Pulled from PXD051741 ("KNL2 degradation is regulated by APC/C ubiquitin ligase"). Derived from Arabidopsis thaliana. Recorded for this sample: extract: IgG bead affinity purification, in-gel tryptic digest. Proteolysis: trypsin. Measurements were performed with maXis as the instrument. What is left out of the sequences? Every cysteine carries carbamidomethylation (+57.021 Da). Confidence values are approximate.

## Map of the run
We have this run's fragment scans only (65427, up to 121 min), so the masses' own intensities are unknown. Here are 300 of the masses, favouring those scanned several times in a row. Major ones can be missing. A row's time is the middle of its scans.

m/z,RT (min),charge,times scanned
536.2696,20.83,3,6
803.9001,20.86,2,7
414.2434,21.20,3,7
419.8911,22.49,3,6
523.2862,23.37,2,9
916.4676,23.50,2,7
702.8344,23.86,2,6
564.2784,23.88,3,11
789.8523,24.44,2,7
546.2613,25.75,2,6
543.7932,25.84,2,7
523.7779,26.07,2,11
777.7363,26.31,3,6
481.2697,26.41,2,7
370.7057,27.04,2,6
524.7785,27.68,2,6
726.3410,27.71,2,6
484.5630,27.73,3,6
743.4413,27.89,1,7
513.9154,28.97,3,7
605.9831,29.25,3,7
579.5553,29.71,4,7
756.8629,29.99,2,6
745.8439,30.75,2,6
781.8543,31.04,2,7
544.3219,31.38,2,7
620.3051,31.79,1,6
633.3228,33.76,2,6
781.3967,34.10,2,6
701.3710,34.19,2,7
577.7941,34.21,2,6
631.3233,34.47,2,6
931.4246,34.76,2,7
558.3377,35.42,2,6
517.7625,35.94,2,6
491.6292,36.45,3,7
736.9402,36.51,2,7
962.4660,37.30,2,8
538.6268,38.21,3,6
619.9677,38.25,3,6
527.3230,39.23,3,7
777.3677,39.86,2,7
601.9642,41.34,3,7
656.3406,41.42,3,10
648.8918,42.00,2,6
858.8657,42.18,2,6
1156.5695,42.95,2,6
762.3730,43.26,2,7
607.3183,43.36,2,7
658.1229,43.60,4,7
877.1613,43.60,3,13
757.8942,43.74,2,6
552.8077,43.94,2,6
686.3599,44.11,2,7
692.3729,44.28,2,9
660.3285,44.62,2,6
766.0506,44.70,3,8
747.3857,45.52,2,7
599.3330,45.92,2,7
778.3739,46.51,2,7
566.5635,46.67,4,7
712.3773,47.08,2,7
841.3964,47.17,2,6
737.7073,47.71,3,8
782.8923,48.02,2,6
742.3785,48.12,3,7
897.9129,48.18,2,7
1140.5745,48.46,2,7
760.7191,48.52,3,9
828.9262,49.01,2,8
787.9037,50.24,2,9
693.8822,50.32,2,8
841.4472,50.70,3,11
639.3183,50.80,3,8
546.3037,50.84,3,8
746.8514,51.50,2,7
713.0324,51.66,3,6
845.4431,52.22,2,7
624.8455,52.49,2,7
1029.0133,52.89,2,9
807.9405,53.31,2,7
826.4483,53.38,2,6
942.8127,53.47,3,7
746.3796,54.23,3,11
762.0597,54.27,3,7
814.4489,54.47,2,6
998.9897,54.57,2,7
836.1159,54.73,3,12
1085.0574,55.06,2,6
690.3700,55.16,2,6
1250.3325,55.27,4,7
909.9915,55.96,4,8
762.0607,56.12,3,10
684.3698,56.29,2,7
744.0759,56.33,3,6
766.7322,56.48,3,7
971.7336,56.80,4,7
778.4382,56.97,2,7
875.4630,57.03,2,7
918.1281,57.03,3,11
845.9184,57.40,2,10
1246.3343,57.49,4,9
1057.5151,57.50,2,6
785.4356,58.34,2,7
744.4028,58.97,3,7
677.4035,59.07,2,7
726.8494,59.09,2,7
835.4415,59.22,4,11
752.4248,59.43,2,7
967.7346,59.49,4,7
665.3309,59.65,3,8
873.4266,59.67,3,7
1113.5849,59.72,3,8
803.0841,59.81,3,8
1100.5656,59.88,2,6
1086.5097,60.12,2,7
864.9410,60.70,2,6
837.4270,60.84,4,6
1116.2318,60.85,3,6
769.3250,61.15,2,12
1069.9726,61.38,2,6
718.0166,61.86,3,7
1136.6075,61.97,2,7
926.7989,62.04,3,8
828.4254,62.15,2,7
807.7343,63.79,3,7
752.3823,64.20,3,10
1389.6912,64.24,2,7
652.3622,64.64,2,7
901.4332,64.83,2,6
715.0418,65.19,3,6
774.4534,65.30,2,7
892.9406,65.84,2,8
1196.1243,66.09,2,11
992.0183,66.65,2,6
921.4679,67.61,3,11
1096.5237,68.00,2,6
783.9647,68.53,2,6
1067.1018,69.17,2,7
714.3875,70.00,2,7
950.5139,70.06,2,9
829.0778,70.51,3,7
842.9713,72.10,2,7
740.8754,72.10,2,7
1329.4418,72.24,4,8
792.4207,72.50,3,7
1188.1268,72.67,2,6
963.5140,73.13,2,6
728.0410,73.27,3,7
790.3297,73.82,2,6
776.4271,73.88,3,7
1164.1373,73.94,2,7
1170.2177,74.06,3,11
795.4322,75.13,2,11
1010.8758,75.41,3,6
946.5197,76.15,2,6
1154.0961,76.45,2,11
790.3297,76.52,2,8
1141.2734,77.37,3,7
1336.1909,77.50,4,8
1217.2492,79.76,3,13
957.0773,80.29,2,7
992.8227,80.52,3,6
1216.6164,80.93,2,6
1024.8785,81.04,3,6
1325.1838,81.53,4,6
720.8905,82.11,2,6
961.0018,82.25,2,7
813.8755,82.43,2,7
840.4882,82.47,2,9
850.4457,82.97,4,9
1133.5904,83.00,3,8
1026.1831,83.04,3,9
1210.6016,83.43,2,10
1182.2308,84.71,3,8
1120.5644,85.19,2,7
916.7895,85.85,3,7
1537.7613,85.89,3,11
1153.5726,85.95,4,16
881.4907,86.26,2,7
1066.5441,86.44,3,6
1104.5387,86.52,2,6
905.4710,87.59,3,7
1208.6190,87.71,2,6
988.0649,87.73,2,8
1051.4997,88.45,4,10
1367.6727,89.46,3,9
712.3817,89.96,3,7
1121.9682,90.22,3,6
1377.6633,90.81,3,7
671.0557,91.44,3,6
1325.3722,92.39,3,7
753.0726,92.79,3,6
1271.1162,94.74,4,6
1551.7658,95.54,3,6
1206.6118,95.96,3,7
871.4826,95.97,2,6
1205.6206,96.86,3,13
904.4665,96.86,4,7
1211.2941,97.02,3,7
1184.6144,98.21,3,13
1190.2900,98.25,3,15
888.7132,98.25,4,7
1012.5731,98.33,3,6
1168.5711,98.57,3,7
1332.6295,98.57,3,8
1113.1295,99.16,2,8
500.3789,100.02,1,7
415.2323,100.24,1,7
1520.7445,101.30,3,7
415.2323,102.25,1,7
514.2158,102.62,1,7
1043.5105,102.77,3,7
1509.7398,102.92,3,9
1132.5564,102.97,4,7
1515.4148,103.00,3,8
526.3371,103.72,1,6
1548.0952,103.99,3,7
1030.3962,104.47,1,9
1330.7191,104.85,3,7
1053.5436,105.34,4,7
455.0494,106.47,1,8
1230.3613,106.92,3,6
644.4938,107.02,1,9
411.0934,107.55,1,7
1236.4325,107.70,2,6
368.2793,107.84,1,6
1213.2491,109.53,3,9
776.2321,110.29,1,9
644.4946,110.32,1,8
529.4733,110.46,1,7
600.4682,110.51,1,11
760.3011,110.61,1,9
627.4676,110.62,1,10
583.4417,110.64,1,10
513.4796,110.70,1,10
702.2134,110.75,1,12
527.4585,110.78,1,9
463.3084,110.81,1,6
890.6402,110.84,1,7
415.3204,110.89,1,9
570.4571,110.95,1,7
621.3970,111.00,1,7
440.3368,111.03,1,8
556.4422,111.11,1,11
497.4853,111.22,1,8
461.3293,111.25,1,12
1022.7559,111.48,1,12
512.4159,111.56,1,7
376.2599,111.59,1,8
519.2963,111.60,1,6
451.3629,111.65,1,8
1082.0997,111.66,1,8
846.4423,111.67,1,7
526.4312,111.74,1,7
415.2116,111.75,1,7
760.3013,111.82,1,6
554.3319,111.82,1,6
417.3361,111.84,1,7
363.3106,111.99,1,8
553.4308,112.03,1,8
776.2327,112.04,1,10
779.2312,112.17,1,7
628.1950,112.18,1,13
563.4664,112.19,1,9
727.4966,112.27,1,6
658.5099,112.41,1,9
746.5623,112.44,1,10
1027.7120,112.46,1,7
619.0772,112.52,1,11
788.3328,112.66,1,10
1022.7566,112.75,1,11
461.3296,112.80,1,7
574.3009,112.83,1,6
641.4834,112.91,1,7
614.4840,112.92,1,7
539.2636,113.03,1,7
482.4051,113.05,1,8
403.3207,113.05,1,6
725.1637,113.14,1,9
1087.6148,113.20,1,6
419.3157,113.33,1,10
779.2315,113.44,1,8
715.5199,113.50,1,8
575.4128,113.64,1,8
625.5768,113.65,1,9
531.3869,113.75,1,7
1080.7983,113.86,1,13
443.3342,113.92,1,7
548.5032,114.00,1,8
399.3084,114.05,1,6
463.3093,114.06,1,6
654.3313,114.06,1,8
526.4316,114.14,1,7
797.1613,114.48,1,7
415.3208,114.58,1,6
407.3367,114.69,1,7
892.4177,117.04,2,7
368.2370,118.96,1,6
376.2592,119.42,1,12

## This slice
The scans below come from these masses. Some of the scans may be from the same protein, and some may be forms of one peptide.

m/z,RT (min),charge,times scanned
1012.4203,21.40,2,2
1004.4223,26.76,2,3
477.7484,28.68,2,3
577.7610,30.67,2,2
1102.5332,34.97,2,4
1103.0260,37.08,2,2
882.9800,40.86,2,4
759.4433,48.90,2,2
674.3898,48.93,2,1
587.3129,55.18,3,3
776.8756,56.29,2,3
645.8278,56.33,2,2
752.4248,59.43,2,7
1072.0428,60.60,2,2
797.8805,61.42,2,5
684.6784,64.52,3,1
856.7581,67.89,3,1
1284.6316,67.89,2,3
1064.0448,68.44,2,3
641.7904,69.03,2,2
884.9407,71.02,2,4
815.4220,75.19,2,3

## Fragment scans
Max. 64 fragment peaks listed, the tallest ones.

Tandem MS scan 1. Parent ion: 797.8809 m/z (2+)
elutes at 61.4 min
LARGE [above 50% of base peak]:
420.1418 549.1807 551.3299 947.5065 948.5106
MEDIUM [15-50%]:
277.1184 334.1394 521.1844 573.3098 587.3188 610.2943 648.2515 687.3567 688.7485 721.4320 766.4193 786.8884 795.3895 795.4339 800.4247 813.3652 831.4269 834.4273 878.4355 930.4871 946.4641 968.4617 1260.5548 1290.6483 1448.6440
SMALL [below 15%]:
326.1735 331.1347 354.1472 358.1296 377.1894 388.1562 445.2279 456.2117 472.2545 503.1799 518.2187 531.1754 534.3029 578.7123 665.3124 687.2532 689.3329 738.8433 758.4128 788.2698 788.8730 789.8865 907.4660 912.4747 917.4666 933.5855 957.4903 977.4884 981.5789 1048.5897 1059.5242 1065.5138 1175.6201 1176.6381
Sequence: [Acetyl]-DFDEVLFNHFAAK
Certainty: leaning
Also possible: none in contention
Protein: Heat shock 70 kDa protein 14 (HSP70-14, Q9S7C0) (or a close relative), if the peptide is right
Fragment ions: 277.1184: a2, 420.1418: b3, 521.1844: a4, 531.1754: b4-H2O, 549.1807: b4, 573.3098: y5, 648.2515: b5, 687.3567: y6, 788.8730: p-H2O++, 834.4273: y7, 930.4871: y8-NH3, 947.5065: y8, 1175.6201: y10, 1290.6483: y11, 1448.6440: b12

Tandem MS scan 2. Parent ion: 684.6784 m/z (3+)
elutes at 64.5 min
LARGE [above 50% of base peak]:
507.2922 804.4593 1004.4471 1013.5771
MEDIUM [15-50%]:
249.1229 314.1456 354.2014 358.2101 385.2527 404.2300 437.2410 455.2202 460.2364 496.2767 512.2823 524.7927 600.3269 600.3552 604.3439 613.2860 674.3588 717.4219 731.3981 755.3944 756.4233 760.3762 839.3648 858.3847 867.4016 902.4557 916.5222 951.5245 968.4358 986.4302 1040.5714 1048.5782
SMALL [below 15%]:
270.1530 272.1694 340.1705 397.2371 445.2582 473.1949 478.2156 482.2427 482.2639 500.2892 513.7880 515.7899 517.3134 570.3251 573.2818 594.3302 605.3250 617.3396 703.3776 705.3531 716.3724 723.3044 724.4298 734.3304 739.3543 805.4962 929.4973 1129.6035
Sequence: EFQVHESFPFSISLAWK
Certainty: fairly confident
Also possible: none in contention
Protein: Heat shock 70 kDa protein 14 (HSP70-14, Q9S7C0) (or a close relative)
Fragment ions: 249.1229: a2, 404.2300: y3, 500.2892: y4-NH3, 515.7899: y9-H2O++, 517.3134: y4, 524.7927: y9++, 604.3439: y5, 717.4219: y6, 804.4593: y7, 839.3648: b7-H2O, 951.5245: y8, 986.4302: b8-H2O, 1004.4471: b8, 1048.5782: y9

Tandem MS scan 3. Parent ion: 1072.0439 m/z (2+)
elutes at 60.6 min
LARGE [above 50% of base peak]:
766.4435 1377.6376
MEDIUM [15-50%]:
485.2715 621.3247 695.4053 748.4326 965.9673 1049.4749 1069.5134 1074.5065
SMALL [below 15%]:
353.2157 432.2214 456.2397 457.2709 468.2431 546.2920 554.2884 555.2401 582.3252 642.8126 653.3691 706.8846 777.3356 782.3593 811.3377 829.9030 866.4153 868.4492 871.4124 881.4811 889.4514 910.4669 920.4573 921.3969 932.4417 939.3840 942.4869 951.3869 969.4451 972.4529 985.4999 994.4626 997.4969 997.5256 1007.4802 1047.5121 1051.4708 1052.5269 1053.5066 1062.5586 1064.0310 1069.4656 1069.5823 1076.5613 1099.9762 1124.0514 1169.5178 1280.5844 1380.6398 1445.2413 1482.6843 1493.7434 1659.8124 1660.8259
Sequence: VLSANPLAPLNIECLM[Oxidation]DEK
Certainty: fairly confident
Also possible: none in contention
Protein: Heat shock 70 kDa protein 14 (HSP70-14, Q9S7C0)
Fragment ions: 353.2157: b4-H2O, 468.2431: b5-NH3, 485.2715: b5, 582.3252: b6, 695.4053: b7, 748.4326: b8-H2O, 766.4435: b8, 811.3377: y6, 829.9030: y14++, 965.9673: y17++, 1280.5844: y10, 1377.6376: y11

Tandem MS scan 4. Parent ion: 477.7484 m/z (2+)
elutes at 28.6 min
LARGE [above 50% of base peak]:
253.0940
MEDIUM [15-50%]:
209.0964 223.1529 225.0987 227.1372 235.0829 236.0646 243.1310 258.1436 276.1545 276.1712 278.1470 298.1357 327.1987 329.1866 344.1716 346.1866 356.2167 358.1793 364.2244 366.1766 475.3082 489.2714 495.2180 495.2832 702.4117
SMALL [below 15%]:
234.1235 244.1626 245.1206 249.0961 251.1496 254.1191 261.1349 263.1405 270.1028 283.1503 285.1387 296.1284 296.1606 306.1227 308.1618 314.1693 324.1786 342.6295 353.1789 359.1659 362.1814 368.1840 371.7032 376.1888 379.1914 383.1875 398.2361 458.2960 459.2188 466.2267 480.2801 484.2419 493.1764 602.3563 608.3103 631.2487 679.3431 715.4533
Sequence: DHIELAEK
Certainty: fairly confident
Also possible: none in contention
Protein: Heat shock 70 kDa protein 14 (HSP70-14, Q9S7C0) (or a close relative)
Fragment ions: 225.0987: a2, 235.0829: b2-H2O, 253.0940: b2, 258.1436: y2-H2O, 276.1545: y2, 296.1606: int(ELA-H2O), 314.1693: int(ELA), 329.1866: y3-H2O, 356.2167: int(IEL), 366.1766: b3, 495.2180: b4, 608.3103: b5, 679.3431: b6, 702.4117: y6

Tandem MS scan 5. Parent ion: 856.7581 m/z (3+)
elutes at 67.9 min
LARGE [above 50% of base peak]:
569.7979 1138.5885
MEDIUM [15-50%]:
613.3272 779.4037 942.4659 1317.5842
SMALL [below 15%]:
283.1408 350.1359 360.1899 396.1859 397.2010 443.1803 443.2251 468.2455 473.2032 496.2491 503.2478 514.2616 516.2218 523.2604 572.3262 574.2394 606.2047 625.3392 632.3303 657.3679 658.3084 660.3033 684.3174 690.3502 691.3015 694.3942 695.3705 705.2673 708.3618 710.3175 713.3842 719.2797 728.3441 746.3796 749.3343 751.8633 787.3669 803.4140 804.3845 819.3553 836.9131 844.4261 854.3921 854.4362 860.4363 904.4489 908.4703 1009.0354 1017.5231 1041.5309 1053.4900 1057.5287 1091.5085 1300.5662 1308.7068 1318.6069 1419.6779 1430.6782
Sequence: NLNTAVVDCCIGIPVYFTDLQR
Certainty: fairly confident
Also possible: none in contention
Protein: Heat shock 70 kDa protein 14 (HSP70-14, Q9S7C0) (or a close relative)
Fragment ions: 360.1899: int(PVY), 443.2251: b4, 496.2491: b5-H2O, 514.2616: b5, 569.7979: y9++, 613.3272: b6, 632.3303: y5, 694.3942: b7-H2O, 695.3705: b7-NH3, 779.4037: y6, 942.4659: y7, 1041.5309: y8, 1138.5885: y9, 1300.5662: b12-NH3, 1308.7068: y11, 1317.5842: b12, 1430.6782: b13

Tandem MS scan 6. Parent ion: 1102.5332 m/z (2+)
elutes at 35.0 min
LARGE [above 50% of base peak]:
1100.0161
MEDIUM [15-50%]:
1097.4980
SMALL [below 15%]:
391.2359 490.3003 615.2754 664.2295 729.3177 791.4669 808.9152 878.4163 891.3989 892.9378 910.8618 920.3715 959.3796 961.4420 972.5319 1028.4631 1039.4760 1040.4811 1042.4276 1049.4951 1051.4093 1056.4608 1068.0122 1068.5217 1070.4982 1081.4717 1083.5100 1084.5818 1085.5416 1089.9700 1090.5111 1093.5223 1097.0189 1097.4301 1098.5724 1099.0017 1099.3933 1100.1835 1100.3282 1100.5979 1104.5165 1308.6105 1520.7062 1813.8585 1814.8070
Sequence: GAASEAQNGGAENQQSTIVFPK
Certainty: tentative
Also possible: none in contention
Protein: Heat shock 70 kDa protein 14 (HSP70-14, Q9S7C0), if the peptide is right
Fragment ions: 391.2359: y3, 490.3003: y4, 615.2754: b7, 729.3177: b8, 791.4669: y7, 1093.5223: p-H2O++, 1813.8585: b19

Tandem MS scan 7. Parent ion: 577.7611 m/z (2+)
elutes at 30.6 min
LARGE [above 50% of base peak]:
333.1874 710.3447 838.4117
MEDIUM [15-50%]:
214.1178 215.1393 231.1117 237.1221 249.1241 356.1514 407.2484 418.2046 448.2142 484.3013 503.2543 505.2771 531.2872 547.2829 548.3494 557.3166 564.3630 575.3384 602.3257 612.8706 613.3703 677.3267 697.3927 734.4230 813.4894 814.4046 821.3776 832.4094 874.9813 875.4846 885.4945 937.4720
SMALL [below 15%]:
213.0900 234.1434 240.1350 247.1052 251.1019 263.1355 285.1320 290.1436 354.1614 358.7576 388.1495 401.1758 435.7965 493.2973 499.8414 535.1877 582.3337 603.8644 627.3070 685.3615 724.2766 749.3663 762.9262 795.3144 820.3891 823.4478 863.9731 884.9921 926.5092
Sequence: EFEM[Oxidation]ALQDR
Certainty: fairly confident
Also possible: none in contention
Protein: Heat shock 70 kDa protein 14 (HSP70-14, Q9S7C0) (or a close relative)
Fragment ions: 249.1241: a2, 290.1436: y2, 388.1495: b3-H2O, 401.1758: y3-NH3, 418.2046: y3, 531.2872: y4, 535.1877: b4-H2O, 602.3257: y5, 685.3615: y6-CH4SO, 749.3663: y6, 814.4046: y7-CH4SO

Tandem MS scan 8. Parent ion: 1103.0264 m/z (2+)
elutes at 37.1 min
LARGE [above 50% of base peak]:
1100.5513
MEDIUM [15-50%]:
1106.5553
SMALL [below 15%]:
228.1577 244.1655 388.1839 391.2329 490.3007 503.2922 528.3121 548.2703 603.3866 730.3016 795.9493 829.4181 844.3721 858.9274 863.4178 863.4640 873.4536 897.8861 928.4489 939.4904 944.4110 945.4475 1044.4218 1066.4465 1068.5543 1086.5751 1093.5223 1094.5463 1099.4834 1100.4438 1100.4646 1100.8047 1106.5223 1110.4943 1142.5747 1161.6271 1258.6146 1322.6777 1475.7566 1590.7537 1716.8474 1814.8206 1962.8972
Sequence: GAASEAQN[Deamidated]GGAENQQSTIVFPK
Certainty: fairly confident
Also possible: none in contention
Protein: Heat shock 70 kDa protein 14 (HSP70-14, Q9S7C0)
Fragment ions: 244.1655: y2, 391.2329: y3, 490.3007: y4, 603.3866: y5, 730.3016: b8, 1044.4218: b12, 1161.6271: y10, 1475.7566: y14, 1590.7537: y15, 1814.8206: b19

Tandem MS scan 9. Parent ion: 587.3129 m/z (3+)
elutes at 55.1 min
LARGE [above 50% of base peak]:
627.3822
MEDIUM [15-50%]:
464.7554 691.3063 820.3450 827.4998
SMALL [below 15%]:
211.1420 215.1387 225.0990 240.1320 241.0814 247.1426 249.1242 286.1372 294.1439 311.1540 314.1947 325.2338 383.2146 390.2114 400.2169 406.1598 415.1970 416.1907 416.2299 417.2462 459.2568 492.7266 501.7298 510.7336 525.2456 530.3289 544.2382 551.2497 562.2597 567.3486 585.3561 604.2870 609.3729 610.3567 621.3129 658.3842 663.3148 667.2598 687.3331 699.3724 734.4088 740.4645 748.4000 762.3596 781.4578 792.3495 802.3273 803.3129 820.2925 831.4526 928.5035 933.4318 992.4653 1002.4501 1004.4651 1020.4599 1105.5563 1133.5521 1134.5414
Sequence: REEFEEISIPILER
Certainty: confident
Also possible: none in contention
Protein: Heat shock 70 kDa protein 14 (HSP70-14, Q9S7C0) (or a close relative)
Fragment ions: 211.1420: int(IP), 314.1947: y5++, 400.2169: y3-NH3, 406.1598: int(EEF), 415.1970: b3, 417.2462: y3, 501.7298: b8-H2O++, 510.7336: b8++, 530.3289: y4, 562.2597: b4, 609.3729: y5-H2O, 610.3567: y5-NH3, 627.3822: y5, 691.3063: b5, 740.4645: y6, 792.3495: a6, 802.3273: b6-H2O, 803.3129: b6-NH3, 820.3450: b6, 827.4998: y7, 933.4318: b7, 992.4653: a8, 1002.4501: b8-H2O, 1020.4599: b8, 1105.5563: a9, 1133.5521: b9

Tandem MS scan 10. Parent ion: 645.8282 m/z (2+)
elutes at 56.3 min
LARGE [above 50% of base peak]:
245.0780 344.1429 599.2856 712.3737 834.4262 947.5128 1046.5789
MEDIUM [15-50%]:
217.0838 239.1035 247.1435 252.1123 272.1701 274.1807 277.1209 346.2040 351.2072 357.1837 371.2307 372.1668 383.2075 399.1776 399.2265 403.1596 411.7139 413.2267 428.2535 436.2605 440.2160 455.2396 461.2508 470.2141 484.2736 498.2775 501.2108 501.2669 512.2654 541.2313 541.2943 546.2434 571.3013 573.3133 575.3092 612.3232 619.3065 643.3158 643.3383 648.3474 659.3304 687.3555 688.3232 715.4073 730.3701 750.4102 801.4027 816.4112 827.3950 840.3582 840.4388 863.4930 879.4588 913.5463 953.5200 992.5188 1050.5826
Sequence: DEVLFNHFAAK
Certainty: confident
Also possible: none in contention
Protein: Heat shock 70 kDa protein 14 (HSP70-14, Q9S7C0) (or a close relative)
Fragment ions: 217.0838: a2, 245.0780: b2, 344.1429: b3, 399.1776: int(FNH), 436.2605: y4, 470.2141: int(NHFA), 512.2654: int(LFNH), 546.2434: int(FNHF), 573.3133: y5, 687.3555: y6, 834.4262: y7, 947.5128: y8, 1046.5789: y9

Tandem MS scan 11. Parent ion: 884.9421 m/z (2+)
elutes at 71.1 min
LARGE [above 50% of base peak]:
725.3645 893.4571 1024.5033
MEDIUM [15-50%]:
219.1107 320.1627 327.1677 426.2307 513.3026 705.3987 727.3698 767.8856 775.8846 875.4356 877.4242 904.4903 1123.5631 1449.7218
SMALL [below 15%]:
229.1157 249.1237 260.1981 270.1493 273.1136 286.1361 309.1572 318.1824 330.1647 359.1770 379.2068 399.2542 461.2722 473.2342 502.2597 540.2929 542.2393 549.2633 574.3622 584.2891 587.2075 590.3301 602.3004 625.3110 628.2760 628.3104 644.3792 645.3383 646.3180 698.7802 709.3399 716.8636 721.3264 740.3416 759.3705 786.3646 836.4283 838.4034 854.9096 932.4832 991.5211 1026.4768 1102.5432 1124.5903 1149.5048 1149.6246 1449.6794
Sequence: AFTPTQVMGMMLSNLK
Certainty: confident
Also possible: none in contention
Protein: Heat shock 70 kDa protein 14 (HSP70-14, Q9S7C0) (or a close relative)
Fragment ions: 219.1107: b2, 249.1237: int(FT), 260.1981: y2, 309.1572: int(PTQ-H2O), 320.1627: b3, 327.1677: int(PTQ), 359.1770: int(QVM), 426.2307: int(PTQV), 461.2722: y4, 574.3622: y5, 628.3104: b6-H2O, 646.3180: b6, 705.3987: y6, 716.8636: y13-NH3++, 725.3645: y13++, 727.3698: b7-H2O, 775.8846: y14++, 836.4283: y7, 875.4356: y8-H2O, 893.4571: y8, 1024.5033: y9, 1123.5631: y10, 1449.7218: y13

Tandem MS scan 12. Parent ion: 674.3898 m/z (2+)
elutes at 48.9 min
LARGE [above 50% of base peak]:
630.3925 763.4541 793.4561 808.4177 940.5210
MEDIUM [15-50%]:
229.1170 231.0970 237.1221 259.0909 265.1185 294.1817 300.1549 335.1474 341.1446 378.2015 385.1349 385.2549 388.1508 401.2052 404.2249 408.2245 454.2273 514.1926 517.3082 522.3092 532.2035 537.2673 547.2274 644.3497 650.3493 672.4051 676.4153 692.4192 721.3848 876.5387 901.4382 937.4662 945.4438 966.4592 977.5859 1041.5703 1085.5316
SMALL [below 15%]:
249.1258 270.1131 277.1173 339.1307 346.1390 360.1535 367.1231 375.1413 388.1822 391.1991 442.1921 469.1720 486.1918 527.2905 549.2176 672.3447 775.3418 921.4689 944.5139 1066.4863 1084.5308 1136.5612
Sequence: LDAATIAGLHPLR
Certainty: confident
Also possible: none in contention
Protein: Heat shock 70 kDa protein 14 (HSP70-14, Q9S7C0)
Fragment ions: 229.1170: b2, 300.1549: b3, 385.2549: y3, 454.2273: b5-H2O, 522.3092: y4, 692.4192: y6, 763.4541: y7, 876.5387: y8, 977.5859: y9

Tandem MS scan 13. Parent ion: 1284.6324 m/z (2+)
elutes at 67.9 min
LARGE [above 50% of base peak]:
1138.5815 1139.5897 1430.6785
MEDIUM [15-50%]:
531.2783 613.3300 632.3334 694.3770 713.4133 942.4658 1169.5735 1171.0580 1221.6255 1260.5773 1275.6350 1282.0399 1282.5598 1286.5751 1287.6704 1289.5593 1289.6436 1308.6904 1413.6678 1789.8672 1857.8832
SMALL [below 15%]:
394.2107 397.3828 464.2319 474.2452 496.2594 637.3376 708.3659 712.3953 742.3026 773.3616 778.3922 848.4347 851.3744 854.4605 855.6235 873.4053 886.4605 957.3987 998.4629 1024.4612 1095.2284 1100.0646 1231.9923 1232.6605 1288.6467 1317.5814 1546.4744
The same neutral mass as scan 5, at another charge and at about the same time. The peaks in common include scan 5's b6, b12, b13, y5, y7, y9 and y11.
Sequence: NLNTAVVDCCIGIPVYFTDLQR
Certainty: fairly confident
Also possible: none in contention
Protein: Heat shock 70 kDa protein 14 (HSP70-14, Q9S7C0) (or a close relative)
Fragment ions: 496.2594: b5-H2O, 531.2783: y4, 613.3300: b6, 632.3334: y5, 694.3770: b7-H2O, 712.3953: b7, 942.4658: y7, 1138.5815: y9, 1139.5897: y9 iso1, 1171.0580: y20++, 1260.5773: b11, 1275.6350: p-H2O++, 1308.6904: y11, 1317.5814: b12, 1413.6678: b13-NH3, 1430.6785: b13, 1789.8672: b16

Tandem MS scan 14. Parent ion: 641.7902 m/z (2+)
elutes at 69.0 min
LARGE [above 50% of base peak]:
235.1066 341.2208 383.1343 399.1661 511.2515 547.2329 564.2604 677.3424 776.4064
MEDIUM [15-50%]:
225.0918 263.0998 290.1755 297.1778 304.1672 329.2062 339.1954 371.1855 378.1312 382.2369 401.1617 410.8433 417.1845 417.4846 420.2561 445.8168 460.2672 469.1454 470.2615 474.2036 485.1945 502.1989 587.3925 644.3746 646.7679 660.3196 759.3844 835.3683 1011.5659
Sequence: DFDEVLFNHF
Certainty: confident
Also possible: none in contention
Protein: Heat shock 70 kDa protein 14 (HSP70-14, Q9S7C0) (or a close relative)
Fragment ions: 235.1066: a2, 263.0998: b2, 378.1312: b3, 417.1845: y3, 547.2329: y4-NH3, 564.2604: y4, 660.3196: y5-NH3, 677.3424: y5, 759.3844: y6-NH3, 776.4064: y6

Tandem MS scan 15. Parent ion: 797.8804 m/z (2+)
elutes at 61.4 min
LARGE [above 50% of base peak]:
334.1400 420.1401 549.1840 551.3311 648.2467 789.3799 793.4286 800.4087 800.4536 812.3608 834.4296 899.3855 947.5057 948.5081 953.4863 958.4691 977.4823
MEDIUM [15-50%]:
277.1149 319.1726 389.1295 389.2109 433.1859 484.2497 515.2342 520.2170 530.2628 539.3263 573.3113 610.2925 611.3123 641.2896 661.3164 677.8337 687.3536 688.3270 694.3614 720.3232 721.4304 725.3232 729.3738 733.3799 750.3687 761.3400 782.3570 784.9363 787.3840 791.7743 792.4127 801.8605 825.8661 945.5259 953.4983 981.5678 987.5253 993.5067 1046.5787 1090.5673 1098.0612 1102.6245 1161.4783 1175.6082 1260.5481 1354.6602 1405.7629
Compared with scan 10, this peptide measures about 304.10 Da heavier. The peaks in common include that scan's y5, y6, y7, y8 and y9. Moved by the same mass: scan 10's b2 to 549.1840 (b4 here), b3 to 648.2467 (b5 here).
Sequence: [Acetyl]-DFDEVLFNHFAAK
Certainty: fairly confident
Also possible: none in contention
Protein: Heat shock 70 kDa protein 14 (HSP70-14, Q9S7C0) (or a close relative)
Fragment ions: 277.1149: a2, 420.1401: b3, 549.1840: b4, 573.3113: y5, 648.2467: b5, 687.3536: y6, 761.3400: b6, 789.3799: p-NH3++, 834.4296: y7, 947.5057: y8, 1046.5787: y9, 1175.6082: y10

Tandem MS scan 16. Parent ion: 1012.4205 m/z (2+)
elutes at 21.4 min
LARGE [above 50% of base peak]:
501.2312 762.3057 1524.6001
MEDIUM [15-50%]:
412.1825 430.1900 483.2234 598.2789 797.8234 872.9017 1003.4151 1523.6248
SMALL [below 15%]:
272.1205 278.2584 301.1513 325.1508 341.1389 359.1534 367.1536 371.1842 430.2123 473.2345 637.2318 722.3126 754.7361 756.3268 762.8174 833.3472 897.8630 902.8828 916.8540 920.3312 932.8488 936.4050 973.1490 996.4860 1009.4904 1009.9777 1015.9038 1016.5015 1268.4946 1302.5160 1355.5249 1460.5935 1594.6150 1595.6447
Sequence: ASAEAAPASGDCDVNM[Oxidation]QDAK
Certainty: fairly confident
Also possible: none in contention
Protein: Heat shock 70 kDa protein 14 (HSP70-14, Q9S7C0)
Fragment ions: 272.1205: int(AEA), 341.1389: b4-H2O, 359.1534: b4, 412.1825: b5-H2O, 430.1900: b5, 473.2345: a6, 483.2234: b6-H2O, 501.2312: b6, 598.2789: b7, 722.3126: y6, 762.3057: y14++, 797.8234: y15++, 833.3472: y16++, 897.8630: y17++, 936.4050: y8, 1003.4151: p-H2O++, 1268.4946: y11, 1302.5160: b14, 1355.5249: y12, 1523.6248: y14

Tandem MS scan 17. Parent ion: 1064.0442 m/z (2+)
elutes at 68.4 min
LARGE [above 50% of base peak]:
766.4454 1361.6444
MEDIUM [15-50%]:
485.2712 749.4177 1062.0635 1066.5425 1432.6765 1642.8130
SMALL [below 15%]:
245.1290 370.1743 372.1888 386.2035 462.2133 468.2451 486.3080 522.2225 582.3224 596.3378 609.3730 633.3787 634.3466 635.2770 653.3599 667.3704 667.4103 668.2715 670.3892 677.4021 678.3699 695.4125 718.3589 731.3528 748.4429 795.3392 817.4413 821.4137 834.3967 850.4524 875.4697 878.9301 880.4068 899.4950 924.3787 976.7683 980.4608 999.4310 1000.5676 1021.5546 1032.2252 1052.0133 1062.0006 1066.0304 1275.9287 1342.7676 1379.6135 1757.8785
Relative to scan 3, the neutral mass is about 16.00 Da lighter. Shared peaks include scan 3's b5, b6, b7 and b8. Moved by the same mass: that scan's y6 to 795.3392, y11 to 1361.6444.
Sequence: VLSANPLAPLNIECLMDEK
Certainty: fairly confident
Also possible: none in contention
Protein: Heat shock 70 kDa protein 14 (HSP70-14, Q9S7C0)
Fragment ions: 370.1743: int(SANP), 386.2035: int(LSAN), 468.2451: b5-NH3, 485.2712: b5, 522.2225: y4, 582.3224: b6, 667.4103: a7, 677.4021: b7-H2O, 695.4125: b7, 748.4429: b8-H2O, 749.4177: b8-NH3, 766.4454: b8, 795.3392: y6, 878.9301: y15++, 924.3787: y7, 1361.6444: y11, 1432.6765: y12, 1642.8130: y14

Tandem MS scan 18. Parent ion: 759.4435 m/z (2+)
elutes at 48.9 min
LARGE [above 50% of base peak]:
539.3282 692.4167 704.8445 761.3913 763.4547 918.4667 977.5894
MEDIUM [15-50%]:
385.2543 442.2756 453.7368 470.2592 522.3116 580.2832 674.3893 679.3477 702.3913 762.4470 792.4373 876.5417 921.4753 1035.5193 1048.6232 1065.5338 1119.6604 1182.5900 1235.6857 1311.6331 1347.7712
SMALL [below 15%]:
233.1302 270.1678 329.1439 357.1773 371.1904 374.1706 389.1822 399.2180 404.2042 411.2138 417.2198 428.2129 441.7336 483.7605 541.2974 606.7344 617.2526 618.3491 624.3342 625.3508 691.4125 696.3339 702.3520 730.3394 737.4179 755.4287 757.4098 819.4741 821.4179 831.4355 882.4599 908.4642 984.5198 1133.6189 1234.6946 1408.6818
Against scan 12, the neutral mass is about 170.11 Da heavier. Recurring here: that scan's y3, y4, y6, y7, y8 and y9. Moved by the same mass: that scan's b2 to 399.2180 (b4 here), b3 to 470.2592 (b5 here).
Sequence: AVLDAATIAGLHPLR
Certainty: confident
Also possible: none in contention
Protein: Heat shock 70 kDa protein 14 (HSP70-14, Q9S7C0)
Fragment ions: 371.1904: int(LDAA), 385.2543: y3, 399.2180: b4, 470.2592: b5, 522.3116: y4, 541.2974: b6, 624.3342: b7-H2O, 674.3893: y13++, 692.4167: y6, 737.4179: b8-H2O, 755.4287: b8, 763.4547: y7, 876.5417: y8, 977.5894: y9, 1048.6232: y10, 1119.6604: y11, 1133.6189: b12, 1234.6946: y12, 1347.7712: y13

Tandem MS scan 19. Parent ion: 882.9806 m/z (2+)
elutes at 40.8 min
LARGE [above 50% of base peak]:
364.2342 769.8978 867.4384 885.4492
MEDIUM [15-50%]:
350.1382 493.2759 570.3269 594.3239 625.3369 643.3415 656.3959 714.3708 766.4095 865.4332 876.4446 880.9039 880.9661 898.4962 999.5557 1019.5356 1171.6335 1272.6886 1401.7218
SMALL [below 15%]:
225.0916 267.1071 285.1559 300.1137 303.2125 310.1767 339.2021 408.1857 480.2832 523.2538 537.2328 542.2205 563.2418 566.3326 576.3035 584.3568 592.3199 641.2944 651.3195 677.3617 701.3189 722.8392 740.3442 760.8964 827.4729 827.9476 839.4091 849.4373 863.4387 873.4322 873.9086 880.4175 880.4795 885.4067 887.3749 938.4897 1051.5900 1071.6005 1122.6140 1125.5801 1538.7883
Sequence: LIHETTATALAYGIYK
Certainty: confident
Also possible: none in contention
Protein: Heat shock 70 kDa protein 14 (HSP70-14, Q9S7C0) (or a close relative)
Fragment ions: 267.1071: int(HE), 310.1767: y2, 364.2342: b3, 480.2832: y4, 493.2759: b4, 566.3326: a5, 576.3035: b5-H2O, 594.3239: b5, 643.3415: y5, 677.3617: b6-H2O, 714.3708: y6, 760.8964: y14-H2O++, 766.4095: b7, 769.8978: y14++, 827.4729: y7, 849.4373: b8-H2O, 898.4962: y8, 938.4897: b9, 999.5557: y9, 1051.5900: b10, 1122.6140: b11, 1171.6335: y11, 1272.6886: y12, 1401.7218: y13, 1538.7883: y14

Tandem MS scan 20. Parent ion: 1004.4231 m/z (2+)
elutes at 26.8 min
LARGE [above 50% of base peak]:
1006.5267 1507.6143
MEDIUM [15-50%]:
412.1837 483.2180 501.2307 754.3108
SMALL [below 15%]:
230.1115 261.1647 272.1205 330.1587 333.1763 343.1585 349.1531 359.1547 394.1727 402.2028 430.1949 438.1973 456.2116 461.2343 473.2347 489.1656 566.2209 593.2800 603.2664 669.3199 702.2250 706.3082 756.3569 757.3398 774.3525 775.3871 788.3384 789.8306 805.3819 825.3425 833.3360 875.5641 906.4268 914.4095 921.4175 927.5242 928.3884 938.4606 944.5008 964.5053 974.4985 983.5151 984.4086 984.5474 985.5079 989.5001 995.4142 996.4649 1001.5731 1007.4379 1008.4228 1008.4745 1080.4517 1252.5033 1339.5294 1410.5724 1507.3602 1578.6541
Relative to scan 16, the neutral mass is about 15.99 Da lighter. Recurring here: that scan's b4, b5 and b6. Shifted by that mass, divided by the ion's charge: that scan's y6 to 706.3082, y11 to 1252.5033, y12 to 1339.5294, y14 to 1507.6143, y14++ to 754.3108.
Sequence: ASAEAAPASGDCDVNMQDAK
Certainty: confident
Also possible: none in contention
Protein: Heat shock 70 kDa protein 14 (HSP70-14, Q9S7C0)
Fragment ions: 230.1115: b3, 333.1763: y3, 343.1585: int(AEAA), 359.1547: b4, 412.1837: b5-H2O, 430.1949: b5, 461.2343: y4, 473.2347: a6, 483.2180: b6-H2O, 501.2307: b6, 669.3199: b8, 706.3082: y6, 754.3108: y14++, 756.3569: b9, 789.8306: y15++, 805.3819: y7, 825.3425: y16++, 928.3884: b11, 995.4142: p-H2O++, 1080.4517: y9, 1252.5033: y11, 1339.5294: y12, 1410.5724: y13, 1507.6143: y14, 1578.6541: y15

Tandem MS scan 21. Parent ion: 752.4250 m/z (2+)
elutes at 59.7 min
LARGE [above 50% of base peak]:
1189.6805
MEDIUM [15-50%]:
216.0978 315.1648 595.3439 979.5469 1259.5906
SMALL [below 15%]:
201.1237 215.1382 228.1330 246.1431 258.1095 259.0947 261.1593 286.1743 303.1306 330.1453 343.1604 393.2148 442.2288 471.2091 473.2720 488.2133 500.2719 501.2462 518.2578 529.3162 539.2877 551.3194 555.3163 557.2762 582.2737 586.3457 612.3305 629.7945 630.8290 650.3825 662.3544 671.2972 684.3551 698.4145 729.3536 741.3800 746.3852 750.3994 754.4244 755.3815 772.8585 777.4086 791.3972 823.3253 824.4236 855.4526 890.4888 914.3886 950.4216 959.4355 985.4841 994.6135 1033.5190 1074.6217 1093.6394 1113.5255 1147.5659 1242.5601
Sequence: TNVPLSELVYGALK
Certainty: confident
Also possible: none in contention
Protein: Heat shock 70 kDa protein 14 (HSP70-14, Q9S7C0) (or a close relative)
Fragment ions: 201.1237: int(LS), 216.0978: b2, 315.1648: b3, 551.3194: y5, 586.3457: y11-H2O++, 595.3439: y11++, 612.3305: b6, 650.3825: y6, 741.3800: b7, 979.5469: y9, 1074.6217: y10-H2O, 1189.6805: y11

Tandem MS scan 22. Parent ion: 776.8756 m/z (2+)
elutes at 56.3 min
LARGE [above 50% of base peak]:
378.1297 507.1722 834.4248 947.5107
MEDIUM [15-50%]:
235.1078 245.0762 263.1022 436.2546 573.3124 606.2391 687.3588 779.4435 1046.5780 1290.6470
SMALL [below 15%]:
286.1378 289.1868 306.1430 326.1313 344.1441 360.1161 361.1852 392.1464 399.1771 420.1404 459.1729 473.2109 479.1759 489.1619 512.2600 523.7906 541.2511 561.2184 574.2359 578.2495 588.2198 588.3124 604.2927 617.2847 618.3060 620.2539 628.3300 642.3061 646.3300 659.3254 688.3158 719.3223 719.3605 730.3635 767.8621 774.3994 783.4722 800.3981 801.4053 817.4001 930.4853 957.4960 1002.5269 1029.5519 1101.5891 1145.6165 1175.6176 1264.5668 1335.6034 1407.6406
Against scan 15, the neutral mass is about 42.01 Da lighter. Shared peaks include scan 15's y5, y6, y7, y8, y9 and y10. Moved by the same mass: scan 15's b3 to 378.1297, b4 to 507.1722, b5 to 606.2391, b6 to 719.3223.
Sequence: DFDEVLFNHFAAK
Certainty: confident
Also possible: none in contention
Protein: Heat shock 70 kDa protein 14 (HSP70-14, Q9S7C0) (or a close relative)
Fragment ions: 235.1078: a2, 245.0762: int(DE), 263.1022: b2, 289.1868: y3, 344.1441: int(DEV), 360.1161: b3-H2O, 378.1297: b3, 392.1464: int(FDE), 399.1771: int(FNH), 436.2546: y4, 479.1759: a4, 489.1619: b4-H2O, 507.1722: b4, 512.2600: int(LFNH), 523.7906: y9++, 573.3124: y5, 578.2495: a5, 588.3124: y10++, 606.2391: b5, 687.3588: y6, 719.3223: b6, 719.3605: y12++, 767.8621: p-H2O++, 817.4001: y7-NH3, 834.4248: y7, 930.4853: y8-NH3, 947.5107: y8, 1029.5519: y9-NH3, 1046.5780: y9, 1175.6176: y10, 1264.5668: b10, 1290.6470: y11, 1335.6034: b11

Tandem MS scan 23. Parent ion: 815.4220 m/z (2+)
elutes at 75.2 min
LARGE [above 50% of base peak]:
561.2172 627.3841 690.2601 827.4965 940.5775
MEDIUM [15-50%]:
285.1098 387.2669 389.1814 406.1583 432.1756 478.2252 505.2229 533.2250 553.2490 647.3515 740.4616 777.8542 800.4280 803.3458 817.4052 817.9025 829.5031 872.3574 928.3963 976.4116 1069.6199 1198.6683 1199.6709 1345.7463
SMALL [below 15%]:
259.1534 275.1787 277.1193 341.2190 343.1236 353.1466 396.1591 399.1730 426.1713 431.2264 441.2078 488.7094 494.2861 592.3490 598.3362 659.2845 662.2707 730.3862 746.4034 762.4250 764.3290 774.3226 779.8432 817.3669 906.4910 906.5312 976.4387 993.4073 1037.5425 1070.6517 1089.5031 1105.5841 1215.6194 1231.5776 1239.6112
Relative to scan 9, the neutral mass is about 130.09 Da lighter. The peaks in common include that scan's y5, y6 and y7. Shifted by that mass: scan 9's b3 to 285.1098 (b2 here), b4 to 432.1756 (b3 here), b5 to 561.2172 (b4 here), b6 to 690.2601 (b5 here), b7 to 803.3458 (b6 here).
Sequence: [Delta:H(2)C(2)]-EEFEEISIPILER
Certainty: fairly confident
Also possible: none in contention
Protein: Heat shock 70 kDa protein 14 (HSP70-14, Q9S7C0) (or a close relative)
Fragment ions: 277.1193: int(EF), 285.1098: b2, 406.1583: int(EFE), 432.1756: b3, 533.2250: a4, 561.2172: b4, 627.3841: y5, 690.2601: b5, 740.4616: y6, 803.3458: b6, 827.4965: y7, 872.3574: b7-H2O, 940.5775: y8, 1069.6199: y9, 1198.6683: y10, 1345.7463: y11

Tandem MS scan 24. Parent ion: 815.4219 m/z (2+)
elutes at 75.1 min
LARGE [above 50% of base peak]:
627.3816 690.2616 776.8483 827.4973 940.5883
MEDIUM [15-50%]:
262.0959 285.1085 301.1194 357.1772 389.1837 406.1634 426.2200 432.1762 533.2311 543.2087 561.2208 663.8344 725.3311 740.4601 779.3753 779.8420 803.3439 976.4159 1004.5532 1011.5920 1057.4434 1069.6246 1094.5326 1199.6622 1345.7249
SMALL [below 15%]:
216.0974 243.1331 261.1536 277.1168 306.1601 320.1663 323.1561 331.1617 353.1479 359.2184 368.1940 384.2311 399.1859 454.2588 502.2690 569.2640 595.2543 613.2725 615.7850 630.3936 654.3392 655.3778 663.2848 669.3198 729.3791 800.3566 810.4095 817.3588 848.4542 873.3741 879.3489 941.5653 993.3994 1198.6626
Same precursor as scan 23 and at about the same time. Recurring here: scan 23's b6, y5, y6, y7, y8, y9, y10 and y11.
Sequence: [Delta:H(2)C(2)]-EEFEEISIPILER
Certainty: fairly confident
Also possible: none in contention
Protein: Heat shock 70 kDa protein 14 (HSP70-14, Q9S7C0) (or a close relative)
Fragment ions: 243.1331: int(EI), 277.1168: int(EF), 285.1085: b2, 406.1634: int(EFE), 432.1762: b3, 543.2087: b4-H2O, 561.2208: b4, 627.3816: y5, 690.2616: b5, 729.3791: y12-NH3++, 740.4601: y6, 803.3439: b6, 827.4973: y7, 940.5883: y8, 1069.6246: y9, 1198.6626: y10, 1345.7249: y11

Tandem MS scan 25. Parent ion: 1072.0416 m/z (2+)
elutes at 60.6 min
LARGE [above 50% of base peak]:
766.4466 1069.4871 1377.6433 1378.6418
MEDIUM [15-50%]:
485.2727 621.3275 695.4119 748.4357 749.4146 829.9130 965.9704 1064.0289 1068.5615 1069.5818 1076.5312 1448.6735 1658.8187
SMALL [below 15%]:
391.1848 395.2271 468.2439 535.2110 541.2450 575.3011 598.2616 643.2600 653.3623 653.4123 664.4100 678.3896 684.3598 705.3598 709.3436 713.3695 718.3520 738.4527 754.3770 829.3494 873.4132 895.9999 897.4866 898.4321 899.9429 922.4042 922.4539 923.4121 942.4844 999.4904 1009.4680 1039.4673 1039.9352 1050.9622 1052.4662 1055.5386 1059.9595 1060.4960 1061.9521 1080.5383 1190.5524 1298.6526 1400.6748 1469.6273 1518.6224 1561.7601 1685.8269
The same precursor as scan 3 and at about the same time. Recurring here: scan 3's b5, b7, b8, y11, y14++ and y17++.
Sequence: VLSANPLAPLNIECLM[Oxidation]DEK
Certainty: fairly confident
Also possible: none in contention
Protein: Heat shock 70 kDa protein 14 (HSP70-14, Q9S7C0)
Fragment ions: 391.1848: y3, 468.2439: b5-NH3, 485.2727: b5, 678.3896: b7-NH3, 695.4119: b7, 738.4527: a8, 748.4357: b8-H2O, 749.4146: b8-NH3, 766.4466: b8, 829.9130: y14++, 922.4539: y16++, 965.9704: y17++, 1377.6433: y11, 1448.6735: y12, 1561.7601: y13, 1658.8187: y14

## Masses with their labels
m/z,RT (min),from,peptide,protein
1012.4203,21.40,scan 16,ASAEAAPASGDCDVNM[Oxidation]QDAK,HSP70-14
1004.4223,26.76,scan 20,ASAEAAPASGDCDVNMQDAK,HSP70-14
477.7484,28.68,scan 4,DHIELAEK,HSP70-14 (or a close relative)
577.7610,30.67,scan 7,EFEM[Oxidation]ALQDR,HSP70-14 (or a close relative)
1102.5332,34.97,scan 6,GAASEAQNGGAENQQSTIVFPK (uncertain),"HSP70-14, if the peptide is right"
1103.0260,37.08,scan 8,GAASEAQN[Deamidated]GGAENQQSTIVFPK,HSP70-14
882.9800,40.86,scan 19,LIHETTATALAYGIYK,HSP70-14 (or a close relative)
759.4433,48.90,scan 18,AVLDAATIAGLHPLR,HSP70-14
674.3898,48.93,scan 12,LDAATIAGLHPLR,HSP70-14
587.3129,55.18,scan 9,REEFEEISIPILER,HSP70-14 (or a close relative)
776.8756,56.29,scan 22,DFDEVLFNHFAAK,HSP70-14 (or a close relative)
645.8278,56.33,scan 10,DEVLFNHFAAK,HSP70-14 (or a close relative)
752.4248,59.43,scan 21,TNVPLSELVYGALK,HSP70-14 (or a close relative)
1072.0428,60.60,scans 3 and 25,VLSANPLAPLNIECLM[Oxidation]DEK,HSP70-14
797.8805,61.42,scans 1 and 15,[Acetyl]-DFDEVLFNHFAAK,HSP70-14 (or a close relative)
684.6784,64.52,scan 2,EFQVHESFPFSISLAWK,HSP70-14 (or a close relative)
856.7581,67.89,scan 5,NLNTAVVDCCIGIPVYFTDLQR,HSP70-14 (or a close relative)
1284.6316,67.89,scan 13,NLNTAVVDCCIGIPVYFTDLQR,HSP70-14 (or a close relative)
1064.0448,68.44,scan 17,VLSANPLAPLNIECLMDEK,HSP70-14
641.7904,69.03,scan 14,DFDEVLFNHF,HSP70-14 (or a close relative)
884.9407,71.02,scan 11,AFTPTQVMGMMLSNLK,HSP70-14 (or a close relative)
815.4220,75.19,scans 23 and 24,[Delta:H(2)C(2)]-EEFEEISIPILER,HSP70-14 (or a close relative)

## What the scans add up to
- Scans 2, 3, 4, 5, 7, 8, 9, 10, 11, 12, 13, 14, 15, 16, 17, 18, 19, 20, 21, 22, 23, 24 and 25: 17 peptides of Heat shock 70 kDa protein 14 (HSP70-14, Q9S7C0). These scans cover residues 111-126, 132-153, 155-185, 233-245, 274-292, 300-313, 388-426, 525-544, 582-595, 606-614 and 726-733 of its 831 residues. 12 of the peptides could also come from a close relative. Scans 1 and 6 may belong here too.